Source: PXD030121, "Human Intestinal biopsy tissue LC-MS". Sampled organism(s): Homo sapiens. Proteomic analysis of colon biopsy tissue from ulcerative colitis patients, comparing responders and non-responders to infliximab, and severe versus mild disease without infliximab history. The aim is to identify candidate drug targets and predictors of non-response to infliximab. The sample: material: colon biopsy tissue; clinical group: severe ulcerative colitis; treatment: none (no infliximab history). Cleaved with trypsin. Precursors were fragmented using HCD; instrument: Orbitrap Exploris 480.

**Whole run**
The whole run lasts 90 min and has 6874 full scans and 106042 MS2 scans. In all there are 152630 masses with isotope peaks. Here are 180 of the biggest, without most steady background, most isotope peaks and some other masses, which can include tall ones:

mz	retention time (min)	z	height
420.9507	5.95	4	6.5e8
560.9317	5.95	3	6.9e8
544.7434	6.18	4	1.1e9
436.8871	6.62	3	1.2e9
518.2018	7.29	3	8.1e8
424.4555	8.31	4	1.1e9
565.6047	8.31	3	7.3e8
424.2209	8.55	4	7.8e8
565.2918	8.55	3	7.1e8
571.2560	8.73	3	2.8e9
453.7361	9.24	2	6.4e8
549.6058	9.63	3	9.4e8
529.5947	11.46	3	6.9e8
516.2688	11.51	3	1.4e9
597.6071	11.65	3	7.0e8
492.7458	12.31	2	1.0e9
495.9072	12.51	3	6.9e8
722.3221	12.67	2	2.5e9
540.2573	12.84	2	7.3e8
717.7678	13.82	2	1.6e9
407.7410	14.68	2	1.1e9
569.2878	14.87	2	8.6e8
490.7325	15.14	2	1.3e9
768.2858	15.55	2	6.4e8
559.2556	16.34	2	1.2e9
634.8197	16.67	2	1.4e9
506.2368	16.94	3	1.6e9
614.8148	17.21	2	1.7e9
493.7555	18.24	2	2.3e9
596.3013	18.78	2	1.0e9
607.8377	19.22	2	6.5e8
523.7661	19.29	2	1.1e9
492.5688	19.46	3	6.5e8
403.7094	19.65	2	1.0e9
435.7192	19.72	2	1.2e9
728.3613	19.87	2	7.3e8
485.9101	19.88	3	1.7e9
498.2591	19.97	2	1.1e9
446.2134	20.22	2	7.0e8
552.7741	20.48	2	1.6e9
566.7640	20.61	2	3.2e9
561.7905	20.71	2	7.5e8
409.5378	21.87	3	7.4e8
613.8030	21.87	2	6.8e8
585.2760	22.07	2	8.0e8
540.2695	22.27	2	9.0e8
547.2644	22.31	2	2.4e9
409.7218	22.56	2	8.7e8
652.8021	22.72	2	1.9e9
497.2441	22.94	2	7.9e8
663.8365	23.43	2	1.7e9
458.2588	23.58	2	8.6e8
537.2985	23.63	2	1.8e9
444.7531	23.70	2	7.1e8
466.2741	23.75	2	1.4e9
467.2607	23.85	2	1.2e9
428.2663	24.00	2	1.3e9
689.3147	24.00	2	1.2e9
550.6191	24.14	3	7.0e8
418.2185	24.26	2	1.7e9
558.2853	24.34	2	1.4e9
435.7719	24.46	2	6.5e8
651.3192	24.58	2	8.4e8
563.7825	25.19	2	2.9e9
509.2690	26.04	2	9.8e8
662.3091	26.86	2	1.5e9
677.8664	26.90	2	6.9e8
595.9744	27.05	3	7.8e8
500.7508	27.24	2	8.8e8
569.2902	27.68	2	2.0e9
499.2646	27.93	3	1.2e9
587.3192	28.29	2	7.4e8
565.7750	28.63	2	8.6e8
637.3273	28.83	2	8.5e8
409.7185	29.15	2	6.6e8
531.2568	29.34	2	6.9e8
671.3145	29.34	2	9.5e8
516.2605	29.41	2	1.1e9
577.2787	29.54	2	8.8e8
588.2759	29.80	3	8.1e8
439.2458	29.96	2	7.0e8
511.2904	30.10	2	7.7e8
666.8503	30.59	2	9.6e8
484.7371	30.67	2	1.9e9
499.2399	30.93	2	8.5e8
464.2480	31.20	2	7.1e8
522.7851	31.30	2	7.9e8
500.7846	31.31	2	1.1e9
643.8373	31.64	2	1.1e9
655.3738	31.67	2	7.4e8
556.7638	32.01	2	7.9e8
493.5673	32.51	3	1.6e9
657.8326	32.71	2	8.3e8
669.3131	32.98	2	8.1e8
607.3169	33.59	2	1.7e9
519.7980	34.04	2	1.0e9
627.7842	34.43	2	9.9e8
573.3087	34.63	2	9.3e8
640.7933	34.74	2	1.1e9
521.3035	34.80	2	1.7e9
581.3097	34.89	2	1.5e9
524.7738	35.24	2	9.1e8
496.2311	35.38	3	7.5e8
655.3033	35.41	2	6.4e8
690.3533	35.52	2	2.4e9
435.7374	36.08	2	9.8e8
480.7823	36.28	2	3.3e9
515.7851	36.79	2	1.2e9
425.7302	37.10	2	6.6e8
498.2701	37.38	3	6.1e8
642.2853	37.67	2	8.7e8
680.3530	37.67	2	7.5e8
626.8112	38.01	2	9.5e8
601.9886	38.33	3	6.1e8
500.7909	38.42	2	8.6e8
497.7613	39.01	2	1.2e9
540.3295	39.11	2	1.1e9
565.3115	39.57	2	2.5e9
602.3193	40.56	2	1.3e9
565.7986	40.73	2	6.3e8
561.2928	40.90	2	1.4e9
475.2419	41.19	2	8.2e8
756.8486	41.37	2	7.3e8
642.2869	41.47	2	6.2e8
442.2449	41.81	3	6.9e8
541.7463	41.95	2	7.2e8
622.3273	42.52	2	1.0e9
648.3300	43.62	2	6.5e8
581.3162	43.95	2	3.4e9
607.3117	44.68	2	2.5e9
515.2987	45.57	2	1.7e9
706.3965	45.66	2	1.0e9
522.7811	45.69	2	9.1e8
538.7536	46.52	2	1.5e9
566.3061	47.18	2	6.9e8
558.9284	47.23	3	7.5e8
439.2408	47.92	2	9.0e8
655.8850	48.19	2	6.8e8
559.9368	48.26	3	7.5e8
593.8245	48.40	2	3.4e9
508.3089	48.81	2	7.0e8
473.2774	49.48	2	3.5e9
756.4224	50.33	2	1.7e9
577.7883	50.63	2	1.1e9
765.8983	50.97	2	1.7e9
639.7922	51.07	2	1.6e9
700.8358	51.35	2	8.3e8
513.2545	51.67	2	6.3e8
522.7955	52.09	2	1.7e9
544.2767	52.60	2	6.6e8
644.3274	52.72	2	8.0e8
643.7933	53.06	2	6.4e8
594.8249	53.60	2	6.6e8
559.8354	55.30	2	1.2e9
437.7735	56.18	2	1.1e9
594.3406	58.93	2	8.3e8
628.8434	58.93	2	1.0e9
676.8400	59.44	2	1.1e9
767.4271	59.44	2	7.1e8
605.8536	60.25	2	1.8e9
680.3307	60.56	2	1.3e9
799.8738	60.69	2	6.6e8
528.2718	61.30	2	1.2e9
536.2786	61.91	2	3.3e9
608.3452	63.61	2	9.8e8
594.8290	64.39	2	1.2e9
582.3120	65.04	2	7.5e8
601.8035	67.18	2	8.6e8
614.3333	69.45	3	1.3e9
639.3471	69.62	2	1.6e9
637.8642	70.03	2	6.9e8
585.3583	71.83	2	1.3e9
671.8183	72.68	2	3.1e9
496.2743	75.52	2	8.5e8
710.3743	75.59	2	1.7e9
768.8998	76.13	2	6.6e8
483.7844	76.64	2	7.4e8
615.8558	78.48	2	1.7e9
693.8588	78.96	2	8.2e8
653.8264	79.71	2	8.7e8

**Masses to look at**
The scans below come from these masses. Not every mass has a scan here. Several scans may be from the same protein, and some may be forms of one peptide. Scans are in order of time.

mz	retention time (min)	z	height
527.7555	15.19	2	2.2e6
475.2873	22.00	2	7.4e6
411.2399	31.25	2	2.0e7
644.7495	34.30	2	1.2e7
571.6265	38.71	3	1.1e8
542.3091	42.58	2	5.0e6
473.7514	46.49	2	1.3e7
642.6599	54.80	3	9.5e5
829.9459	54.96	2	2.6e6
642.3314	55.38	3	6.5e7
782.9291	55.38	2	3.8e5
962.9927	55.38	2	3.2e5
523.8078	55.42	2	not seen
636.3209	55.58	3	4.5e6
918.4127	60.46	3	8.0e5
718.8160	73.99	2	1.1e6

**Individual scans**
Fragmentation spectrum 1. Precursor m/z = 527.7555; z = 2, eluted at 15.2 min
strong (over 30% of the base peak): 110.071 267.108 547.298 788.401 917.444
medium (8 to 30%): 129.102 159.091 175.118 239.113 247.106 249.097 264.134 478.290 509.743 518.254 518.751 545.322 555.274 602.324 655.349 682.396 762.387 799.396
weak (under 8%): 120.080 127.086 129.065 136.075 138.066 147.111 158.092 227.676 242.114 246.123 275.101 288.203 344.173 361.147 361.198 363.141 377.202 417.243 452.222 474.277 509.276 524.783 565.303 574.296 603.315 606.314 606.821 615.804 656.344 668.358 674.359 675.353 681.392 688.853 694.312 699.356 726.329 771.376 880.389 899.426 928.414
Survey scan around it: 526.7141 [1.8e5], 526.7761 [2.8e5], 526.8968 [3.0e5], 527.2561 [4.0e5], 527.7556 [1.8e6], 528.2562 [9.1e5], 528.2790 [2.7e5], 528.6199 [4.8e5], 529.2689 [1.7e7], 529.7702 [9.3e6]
Peaks accounted for: 110.071 imm H; 158.092 y1-NH3; 159.091 imm W; 175.118 y1; 239.113 a2; 249.097 b2-H2O; 267.108 b2; 344.173 y2-NH3; 361.198 y2; 363.141 b3-H2O; 474.277 y3; 518.751 precursor-H2O(2+); 545.322 y4; 656.344 y5-H2O; 674.359 y5; 694.312 b6; 771.376 y6-NH3; 788.401 y6; 880.389 b7; 899.426 y7-H2O; 917.444 y7
Peptide: HENEALWR, confident

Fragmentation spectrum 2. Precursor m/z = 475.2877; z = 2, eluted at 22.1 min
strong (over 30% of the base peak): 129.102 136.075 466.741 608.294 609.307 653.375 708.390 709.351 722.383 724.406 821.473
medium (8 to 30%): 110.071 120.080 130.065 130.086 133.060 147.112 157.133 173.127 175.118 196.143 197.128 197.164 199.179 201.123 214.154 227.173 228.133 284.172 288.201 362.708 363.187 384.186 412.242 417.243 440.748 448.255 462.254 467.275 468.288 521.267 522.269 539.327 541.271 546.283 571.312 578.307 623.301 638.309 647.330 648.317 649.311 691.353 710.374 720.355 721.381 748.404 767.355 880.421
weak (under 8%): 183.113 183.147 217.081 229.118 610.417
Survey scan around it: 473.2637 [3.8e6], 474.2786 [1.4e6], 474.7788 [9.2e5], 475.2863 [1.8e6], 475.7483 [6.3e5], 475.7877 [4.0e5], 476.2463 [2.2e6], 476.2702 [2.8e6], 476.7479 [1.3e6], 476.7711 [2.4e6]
Peaks accounted for: 120.080 imm F; 129.102 y1-H2O; 130.086 y1-NH3; 147.112 y1; 363.187 y3; 462.254 y4; 708.390 y6; 821.473 y7
Peptide: KLVFVTDK, probable

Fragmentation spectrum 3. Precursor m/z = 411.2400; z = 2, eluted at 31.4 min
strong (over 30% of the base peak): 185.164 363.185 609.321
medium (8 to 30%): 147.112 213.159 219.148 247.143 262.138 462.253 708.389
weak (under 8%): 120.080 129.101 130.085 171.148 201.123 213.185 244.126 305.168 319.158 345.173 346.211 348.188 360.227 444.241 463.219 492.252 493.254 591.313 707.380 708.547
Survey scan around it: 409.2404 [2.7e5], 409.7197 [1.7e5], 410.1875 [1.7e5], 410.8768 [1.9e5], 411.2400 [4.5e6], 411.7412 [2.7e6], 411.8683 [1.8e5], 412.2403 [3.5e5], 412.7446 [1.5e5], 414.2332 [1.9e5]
Compared with scan 2, the neutral mass is about 128.10 Da lighter. The peaks in common include scan 2's y1, y3, y4 and y6.
Peaks accounted for: 120.080 imm F; 129.101 y1-H2O; 130.085 y1-NH3; 147.112 y1; 185.164 a2; 201.123 internal VT; 213.159 b2; 219.148 internal VF-CO; 244.126 y2-H2O; 247.143 internal VF; 262.138 y2; 305.168 y5(2+); 345.173 y3-H2O; 346.211 internal VFV; 348.188 internal FVT; 360.227 b3; 363.185 y3; 444.241 y4-H2O; 462.253 y4; 463.219 internal FVTD; 591.313 y5-H2O; 609.321 y5; 708.389 y6
Peptide: LVFVTDK, confident

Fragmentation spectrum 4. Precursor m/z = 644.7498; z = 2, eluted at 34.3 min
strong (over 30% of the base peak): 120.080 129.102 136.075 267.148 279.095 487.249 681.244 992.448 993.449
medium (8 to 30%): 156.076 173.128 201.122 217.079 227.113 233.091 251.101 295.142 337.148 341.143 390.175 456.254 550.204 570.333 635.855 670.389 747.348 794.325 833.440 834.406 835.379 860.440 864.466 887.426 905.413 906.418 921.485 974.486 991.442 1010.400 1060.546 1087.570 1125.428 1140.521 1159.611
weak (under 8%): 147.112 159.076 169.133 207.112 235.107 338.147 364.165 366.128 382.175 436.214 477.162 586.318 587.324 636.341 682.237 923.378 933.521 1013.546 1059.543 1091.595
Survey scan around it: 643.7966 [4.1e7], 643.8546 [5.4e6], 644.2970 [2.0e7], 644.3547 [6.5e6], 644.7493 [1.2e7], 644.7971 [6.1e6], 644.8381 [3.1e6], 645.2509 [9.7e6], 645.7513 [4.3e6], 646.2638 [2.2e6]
Peaks accounted for: 136.075 imm Y; 156.076 y1; 227.113 y2; 251.101 a2; 279.095 b2; 366.128 b3; 390.175 y3; 477.162 b4-H2O; 550.204 y4; 681.244 y5; 794.325 y6; 923.378 y7; 1010.400 y8; 1125.428 y9
Peptide: YDSELMC[+57.0215]YAH, confident

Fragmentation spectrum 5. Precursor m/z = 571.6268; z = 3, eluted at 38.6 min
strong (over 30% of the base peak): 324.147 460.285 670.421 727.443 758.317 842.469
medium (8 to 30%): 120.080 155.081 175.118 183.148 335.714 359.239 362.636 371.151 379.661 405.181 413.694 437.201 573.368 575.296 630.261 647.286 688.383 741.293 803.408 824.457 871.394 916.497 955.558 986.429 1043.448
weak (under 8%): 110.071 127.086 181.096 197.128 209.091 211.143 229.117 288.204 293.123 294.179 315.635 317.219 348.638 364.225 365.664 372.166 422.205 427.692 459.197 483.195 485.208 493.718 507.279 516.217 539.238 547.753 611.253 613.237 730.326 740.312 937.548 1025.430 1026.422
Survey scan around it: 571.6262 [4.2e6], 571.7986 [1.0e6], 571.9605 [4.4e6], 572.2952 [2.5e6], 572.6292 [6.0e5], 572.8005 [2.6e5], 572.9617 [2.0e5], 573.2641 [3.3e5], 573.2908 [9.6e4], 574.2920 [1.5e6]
Peaks accounted for: 110.071 imm H; 120.080 imm F; 127.086 internal GP-CO; 155.081 internal GP; 175.118 y1; 183.148 internal PI-CO; 211.143 internal PI; 229.117 internal LD; 288.204 y2; 315.635 b6(2+); 335.714 y6(2+); 359.239 y3; 364.225 y7(2+); 371.151 b7-NH3(2+); 372.166 b3; 379.661 b7(2+); 427.692 b8-NH3(2+); 459.197 b4; 460.285 y4; 485.208 b9-NH3(2+); 493.718 b9(2+); 516.217 b5; 573.368 y5; 613.237 b6-NH3; 630.261 b6; 670.421 y6; 727.443 y7; 730.326 a7; 740.312 b7-H2O; 741.293 b7-NH3; 758.317 b7; 824.457 y8-H2O; 842.469 y8; 871.394 b8; 937.548 y9-H2O; 955.558 y9; 986.429 b9; 1025.430 b10-H2O; 1026.422 b10-NH3; 1043.448 b10
Peptide: FSHSGNQLDGPITALR, confident

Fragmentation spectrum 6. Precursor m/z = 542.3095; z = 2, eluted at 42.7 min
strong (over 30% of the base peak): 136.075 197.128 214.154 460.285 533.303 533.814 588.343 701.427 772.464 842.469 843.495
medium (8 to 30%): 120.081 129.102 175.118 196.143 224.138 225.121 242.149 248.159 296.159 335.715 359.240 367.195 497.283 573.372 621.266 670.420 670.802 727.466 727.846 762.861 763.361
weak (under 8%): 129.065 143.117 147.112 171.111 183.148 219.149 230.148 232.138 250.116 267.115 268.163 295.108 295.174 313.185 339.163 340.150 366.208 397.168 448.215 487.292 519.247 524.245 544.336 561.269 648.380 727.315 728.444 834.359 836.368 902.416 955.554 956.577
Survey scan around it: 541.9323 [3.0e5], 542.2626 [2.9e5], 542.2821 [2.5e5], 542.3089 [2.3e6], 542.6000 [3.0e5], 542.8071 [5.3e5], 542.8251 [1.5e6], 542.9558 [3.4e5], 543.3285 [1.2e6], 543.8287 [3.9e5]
Relative to scan 5, this peptide measures about 629.25 Da lighter. Shared peaks include scan 5's y1, y3, y4, y5, y6, y6(2+), y8 and y9.
Peaks accounted for: 175.118 y1; 214.154 a2; 224.138 b2-H2O; 225.121 b2-NH3; 242.149 b2; 268.163 internal GPI; 335.715 y6(2+); 339.163 b3-H2O; 340.150 b3-NH3; 359.240 y3; 397.168 b4-NH3; 460.285 y4; 533.303 precursor-H2O(2+); 573.372 y5; 670.420 y6; 842.469 y8; 955.554 y9
Peptide: QLDGPITALR, confident

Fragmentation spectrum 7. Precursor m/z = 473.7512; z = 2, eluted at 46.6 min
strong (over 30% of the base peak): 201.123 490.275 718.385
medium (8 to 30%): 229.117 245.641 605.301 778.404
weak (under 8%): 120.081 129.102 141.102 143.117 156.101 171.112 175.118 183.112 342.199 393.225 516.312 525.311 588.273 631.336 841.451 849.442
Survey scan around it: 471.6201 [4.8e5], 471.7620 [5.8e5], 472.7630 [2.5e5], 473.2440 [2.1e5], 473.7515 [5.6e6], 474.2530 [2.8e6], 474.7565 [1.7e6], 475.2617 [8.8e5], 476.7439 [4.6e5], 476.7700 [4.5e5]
Peaks accounted for: 120.081 imm F; 175.118 y1; 201.123 a2; 229.117 b2; 245.641 y4(2+); 342.199 b3; 393.225 y3; 490.275 y4; 588.273 y5-NH3; 605.301 y5; 718.385 y6
Peptide: DIIDPAFR, confident

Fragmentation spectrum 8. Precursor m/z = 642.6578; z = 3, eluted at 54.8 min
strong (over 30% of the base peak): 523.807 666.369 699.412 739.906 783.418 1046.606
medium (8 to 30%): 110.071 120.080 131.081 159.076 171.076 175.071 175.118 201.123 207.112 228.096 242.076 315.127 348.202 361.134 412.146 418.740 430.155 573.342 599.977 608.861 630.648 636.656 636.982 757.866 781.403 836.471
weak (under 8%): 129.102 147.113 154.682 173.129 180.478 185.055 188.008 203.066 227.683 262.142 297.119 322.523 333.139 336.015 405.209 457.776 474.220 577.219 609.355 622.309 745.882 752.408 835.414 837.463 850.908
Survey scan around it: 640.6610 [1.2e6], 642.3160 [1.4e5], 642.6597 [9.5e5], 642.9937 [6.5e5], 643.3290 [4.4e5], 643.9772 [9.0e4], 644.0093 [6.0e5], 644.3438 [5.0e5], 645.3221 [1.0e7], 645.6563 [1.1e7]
Peaks accounted for: 110.071 imm H; 120.080 imm F; 131.081 internal GT-CO; 159.076 internal GT; 173.129 internal TV-CO; 175.071 a2; 175.118 y1; 185.055 b2-H2O; 201.123 internal TV; 203.066 b2; 242.076 b3-H2O; 333.139 a4; 348.202 internal PLH; 361.134 b4; 418.740 y7(2+); 430.155 b5-H2O; 523.807 y9(2+); 573.342 y10(2+); 577.219 b6-H2O; 608.861 y11(2+); 636.656 precursor-H2O(3+); 636.982 precursor-NH3(3+); 666.369 y12(2+); 699.412 y6; 739.906 y13(2+); 783.418 y14(2+); 836.471 y7; 1046.606 y9
Peptide: DSGTSFN[+0.9840]AVPLHPNTVLR, confident

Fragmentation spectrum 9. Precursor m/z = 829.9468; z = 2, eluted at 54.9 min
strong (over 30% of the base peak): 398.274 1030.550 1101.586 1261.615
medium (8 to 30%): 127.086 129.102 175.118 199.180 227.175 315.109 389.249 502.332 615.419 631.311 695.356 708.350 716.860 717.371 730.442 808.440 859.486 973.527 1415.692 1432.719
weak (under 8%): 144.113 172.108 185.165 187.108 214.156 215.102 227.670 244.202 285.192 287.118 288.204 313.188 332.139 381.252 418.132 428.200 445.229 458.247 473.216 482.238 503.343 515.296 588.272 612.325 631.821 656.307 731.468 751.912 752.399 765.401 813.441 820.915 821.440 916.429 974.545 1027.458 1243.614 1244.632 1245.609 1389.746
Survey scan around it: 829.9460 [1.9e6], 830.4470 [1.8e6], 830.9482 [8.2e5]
Peaks accounted for: 175.118 y1; 199.180 a2; 227.175 b2; 285.192 internal LK[+43.0058]; 288.204 y2; 332.139 internal K[+43.0058]C[+57.0215]; 381.252 b3-NH3; 389.249 y3; 398.274 b3; 502.332 y4; 615.419 y5; 631.311 y11(2+); 708.350 y12-NH3(2+); 716.860 y12(2+); 730.442 y6; 821.440 precursor-NH3(2+); 859.486 y7; 973.527 y8; 1030.550 y9; 1101.586 y10; 1243.614 y11-H2O; 1261.615 y11; 1415.692 y12-NH3; 1432.719 y12
Peptide: ILK[+43.0058]C[+57.0215]AGNEDIITLR, probable

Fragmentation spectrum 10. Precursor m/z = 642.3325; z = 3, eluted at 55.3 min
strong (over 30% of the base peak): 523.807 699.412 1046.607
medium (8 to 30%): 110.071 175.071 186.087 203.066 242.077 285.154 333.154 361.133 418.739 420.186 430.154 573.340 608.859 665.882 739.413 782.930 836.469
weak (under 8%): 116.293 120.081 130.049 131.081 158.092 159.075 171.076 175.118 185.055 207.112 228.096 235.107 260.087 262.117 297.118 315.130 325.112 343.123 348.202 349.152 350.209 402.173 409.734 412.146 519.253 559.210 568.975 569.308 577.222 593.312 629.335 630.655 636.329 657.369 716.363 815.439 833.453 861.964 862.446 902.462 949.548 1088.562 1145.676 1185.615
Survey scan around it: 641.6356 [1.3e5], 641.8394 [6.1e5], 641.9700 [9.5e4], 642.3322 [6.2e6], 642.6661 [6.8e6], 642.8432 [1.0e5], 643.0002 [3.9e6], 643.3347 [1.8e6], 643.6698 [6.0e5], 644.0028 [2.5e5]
Relative to scan 8, the neutral mass is about 0.98 Da lighter. Shared peaks include scan 8's y1, y6, y7, y7(2+), y9, y9(2+), y10(2+) and y11(2+). Moved by the same mass, divided by the ion's charge: scan 8's y12(2+) to 665.882, y13(2+) to 739.413, y14(2+) to 782.930.
Peaks accounted for: 110.071 imm H; 120.081 imm F; 131.081 internal GT-CO; 158.092 y1-NH3; 159.075 internal GT; 175.071 a2; 175.118 y1; 185.055 b2-H2O; 186.087 internal NA; 203.066 b2; 207.112 internal SF-CO; 235.107 internal SF; 242.077 b3-H2O; 260.087 b3; 262.117 internal FN; 285.154 internal NAV; 333.154 internal FNA; 343.123 b4-H2O; 348.202 internal PLH; 350.209 y6(2+); 361.133 b4; 409.734 y7-H2O(2+); 418.739 y7(2+); 420.186 internal SFNA; 430.154 b5-H2O; 523.807 y9(2+); 573.340 y10(2+); 577.222 b6-H2O; 608.859 y11(2+); 636.329 precursor-H2O(3+); 657.369 y12-NH3(2+); 665.882 y12(2+); 699.412 y6; 739.413 y13(2+); 782.930 y14(2+); 833.453 y15(2+); 836.469 y7; 861.964 y16(2+); 949.548 y8; 1046.607 y9; 1145.676 y10
Peptide: DSGTSFNAVPLHPNTVLR, confident

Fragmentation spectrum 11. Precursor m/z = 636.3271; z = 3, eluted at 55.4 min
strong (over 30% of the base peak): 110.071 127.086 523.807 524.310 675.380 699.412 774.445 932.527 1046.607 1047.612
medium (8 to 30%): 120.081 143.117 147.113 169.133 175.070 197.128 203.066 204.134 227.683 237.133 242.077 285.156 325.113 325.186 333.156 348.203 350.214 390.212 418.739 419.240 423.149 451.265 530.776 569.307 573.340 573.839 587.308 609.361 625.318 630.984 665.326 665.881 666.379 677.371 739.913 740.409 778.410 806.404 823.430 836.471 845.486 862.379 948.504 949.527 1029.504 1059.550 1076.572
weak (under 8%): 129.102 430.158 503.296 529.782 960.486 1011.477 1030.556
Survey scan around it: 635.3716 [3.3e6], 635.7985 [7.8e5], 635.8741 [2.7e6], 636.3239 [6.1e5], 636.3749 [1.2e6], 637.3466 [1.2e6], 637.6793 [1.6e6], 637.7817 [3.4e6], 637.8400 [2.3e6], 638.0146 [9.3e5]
Peaks accounted for: 110.071 imm H; 120.081 imm F; 175.070 a2; 203.066 b2; 242.077 b3-H2O; 285.156 internal NAV; 325.113 b4-H2O; 333.156 internal FNA; 348.203 internal PLH; 350.214 y6(2+); 418.739 y7(2+); 430.158 b5; 523.807 y9(2+); 573.340 y10(2+); 573.839 y10(2+) M+1; 665.881 y12(2+); 699.412 y6; 836.471 y7; 932.527 y8-NH3; 1046.607 y9; 1047.612 y9 M+1
Peptide: DSGT[-18.0106]SFNAVPLHPNTVLR, unlikely

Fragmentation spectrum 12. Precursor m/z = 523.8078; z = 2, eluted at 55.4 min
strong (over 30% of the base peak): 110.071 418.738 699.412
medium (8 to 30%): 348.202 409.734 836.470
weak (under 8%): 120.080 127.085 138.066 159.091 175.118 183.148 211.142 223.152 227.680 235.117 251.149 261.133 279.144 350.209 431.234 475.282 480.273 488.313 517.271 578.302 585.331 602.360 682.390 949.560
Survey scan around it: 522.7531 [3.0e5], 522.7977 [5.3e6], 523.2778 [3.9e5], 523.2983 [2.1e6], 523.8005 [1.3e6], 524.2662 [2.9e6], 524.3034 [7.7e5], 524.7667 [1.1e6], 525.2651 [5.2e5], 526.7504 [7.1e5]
Against scan 10, this peptide measures about 878.37 Da lighter. Recurring here: scan 10's y1, y6, y6(2+), y7, y7(2+) and y8.
Peaks accounted for: 110.071 imm H; 175.118 y1; 183.148 a2; 211.142 b2; 223.152 internal LH-CO; 235.117 internal HP; 251.149 internal LH; 348.202 b3; 350.209 y6(2+); 409.734 y7-H2O(2+); 418.738 y7(2+); 475.282 y8(2+); 488.313 y4; 585.331 y5-NH3; 602.360 y5; 682.390 y6-NH3; 699.412 y6; 836.470 y7; 949.560 y8
Peptide: PLHPNTVLR, confident

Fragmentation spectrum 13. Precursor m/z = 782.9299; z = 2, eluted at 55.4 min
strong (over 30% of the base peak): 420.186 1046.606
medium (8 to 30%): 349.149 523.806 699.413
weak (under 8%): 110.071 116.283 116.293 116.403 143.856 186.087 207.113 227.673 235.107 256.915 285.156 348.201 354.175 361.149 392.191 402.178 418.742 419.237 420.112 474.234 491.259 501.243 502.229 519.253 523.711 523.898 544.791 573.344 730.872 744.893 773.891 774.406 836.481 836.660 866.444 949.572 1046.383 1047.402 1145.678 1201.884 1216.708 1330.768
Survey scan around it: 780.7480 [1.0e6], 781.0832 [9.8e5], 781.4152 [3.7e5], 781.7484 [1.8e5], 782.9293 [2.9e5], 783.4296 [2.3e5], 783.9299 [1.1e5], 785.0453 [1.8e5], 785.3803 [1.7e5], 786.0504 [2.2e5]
Relative to scan 10, this peptide measures about 360.13 Da lighter. The two peak together, so the shorter may have broken off the longer in the ion source. Shared peaks include that scan's y6, y7, y7(2+), y9, y9(2+), y10 and y10(2+).
Peaks accounted for: 110.071 imm H; 186.087 internal NA; 207.113 a2; 235.107 b2; 285.156 internal NAV; 348.201 internal PLH; 349.149 b3; 392.191 a4; 402.178 b4-H2O; 418.742 y7(2+); 420.186 b4; 491.259 a5; 501.243 b5-H2O; 502.229 b5-NH3; 519.253 b5; 523.806 y9(2+); 573.344 y10(2+); 699.413 y6; 774.406 precursor-NH3(2+); 836.481 y7; 866.444 b8; 1046.606 y9; 1145.678 y10; 1216.708 y11; 1330.768 y12
Peptide: SFNAVPLHPNTVLR, confident

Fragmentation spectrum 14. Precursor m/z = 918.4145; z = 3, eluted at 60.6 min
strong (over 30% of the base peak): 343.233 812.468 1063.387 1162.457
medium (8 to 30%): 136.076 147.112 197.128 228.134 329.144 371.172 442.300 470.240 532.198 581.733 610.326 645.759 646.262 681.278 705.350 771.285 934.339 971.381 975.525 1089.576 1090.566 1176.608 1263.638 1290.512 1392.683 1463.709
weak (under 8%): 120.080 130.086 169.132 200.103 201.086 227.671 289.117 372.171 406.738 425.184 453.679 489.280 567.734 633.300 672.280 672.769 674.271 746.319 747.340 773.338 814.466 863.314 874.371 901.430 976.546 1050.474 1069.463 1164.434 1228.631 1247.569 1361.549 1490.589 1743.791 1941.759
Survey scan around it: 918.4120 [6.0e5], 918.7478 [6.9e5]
Peaks accounted for: 130.086 y1-NH3; 136.076 imm Y; 147.112 y1; 169.132 internal VP-CO; 197.128 internal VP; 200.103 internal QA; 201.086 b2; 228.134 internal VQ; 329.144 internal QAE; 343.233 y3; 371.172 internal PC[+57.0215]L; 406.738 y7(2+); 442.300 y4; 470.240 internal PC[+57.0215]LV; 532.198 b8(2+); 581.733 b9(2+); 645.759 b10(2+); 646.262 b10(2+) M+1; 672.280 b11-H2O(2+); 672.769 b11-NH3(2+); 681.278 b11(2+); 771.285 b6; 812.468 y7; 901.430 y16-H2O(2+); 934.339 b7; 971.381 b16(2+); 975.525 y8; 1063.387 b8; 1089.576 y9; 1162.457 b9; 1176.608 y10; 1263.638 y11; 1290.512 b10; 1361.549 b11; 1392.683 y12; 1463.709 y13; 1490.589 b12; 1941.759 b16
Peptide: AESHWC[+57.0215]YEVQAESSNYPC[+57.0215]LVPVK, confident

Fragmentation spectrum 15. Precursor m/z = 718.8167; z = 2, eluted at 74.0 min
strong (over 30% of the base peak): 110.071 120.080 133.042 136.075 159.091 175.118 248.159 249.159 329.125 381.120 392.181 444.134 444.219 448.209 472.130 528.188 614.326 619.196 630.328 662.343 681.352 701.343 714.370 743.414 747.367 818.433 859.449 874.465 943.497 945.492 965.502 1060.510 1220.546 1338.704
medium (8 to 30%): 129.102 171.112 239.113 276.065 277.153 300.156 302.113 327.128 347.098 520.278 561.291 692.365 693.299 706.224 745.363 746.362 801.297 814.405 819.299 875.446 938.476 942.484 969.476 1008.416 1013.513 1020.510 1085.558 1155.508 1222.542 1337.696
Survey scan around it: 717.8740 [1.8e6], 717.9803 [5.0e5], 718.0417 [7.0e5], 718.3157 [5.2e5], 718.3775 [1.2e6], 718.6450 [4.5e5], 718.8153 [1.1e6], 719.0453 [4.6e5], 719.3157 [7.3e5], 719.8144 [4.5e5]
Peaks accounted for: 120.080 imm F; 133.042 imm C(cam); 175.118 y1; 444.134 a4; 448.209 y4; 472.130 b4; 561.291 y5; 619.196 b5; 662.343 y6; 818.433 y8; 965.502 y9
Peptide: C[+39.9949]PAC[+57.0215]FVGTITGDR, likely

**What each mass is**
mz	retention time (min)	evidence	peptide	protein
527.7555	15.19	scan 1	HENEALWR	HSF1
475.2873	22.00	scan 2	KLVFVTDK	ZG16
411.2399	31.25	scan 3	LVFVTDK	ZG16
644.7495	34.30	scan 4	YDSELMC[+57.0215]YAH	CTBS
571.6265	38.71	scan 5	FSHSGNQLDGPITALR	ZG16
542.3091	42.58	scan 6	QLDGPITALR	ZG16
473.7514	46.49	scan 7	DIIDPAFR	CTBS
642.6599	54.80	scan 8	DSGTSFN[+0.9840]AVPLHPNTVLR	ZG16
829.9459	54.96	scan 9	ILK[+43.0058]C[+57.0215]AGNEDIITLR	PCNA
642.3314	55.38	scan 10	DSGTSFNAVPLHPNTVLR	ZG16
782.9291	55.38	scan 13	SFNAVPLHPNTVLR	ZG16
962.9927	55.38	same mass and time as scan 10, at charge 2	DSGTSFNAVPLHPNTVLR	ZG16
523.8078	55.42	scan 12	PLHPNTVLR	ZG16
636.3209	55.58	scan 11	DSGT[-18.0106]SFNAVPLHPNTVLR (only a guess)	ZG16, if the peptide is right
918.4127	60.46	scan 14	AESHWC[+57.0215]YEVQAESSNYPC[+57.0215]LVPVK	CA4
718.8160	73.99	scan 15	C[+39.9949]PAC[+57.0215]FVGTITGDR (uncertain)	PFAS, if the peptide is right

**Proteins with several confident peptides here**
- Scans 2, 3, 5, 6, 8, 10, 12 and 13: 7 peptides of Zymogen granule membrane protein 16 (ZG16, O60844). These scans cover residues 38-53, 107-114 and 123-140 of its 167 residues. Scan 11 may belong here too.
- Scans 4 and 7: 2 peptides of Di-N-acetylchitobiase (CTBS, Q01459). These scans cover residues 87-96 and 112-119 of its 385 residues.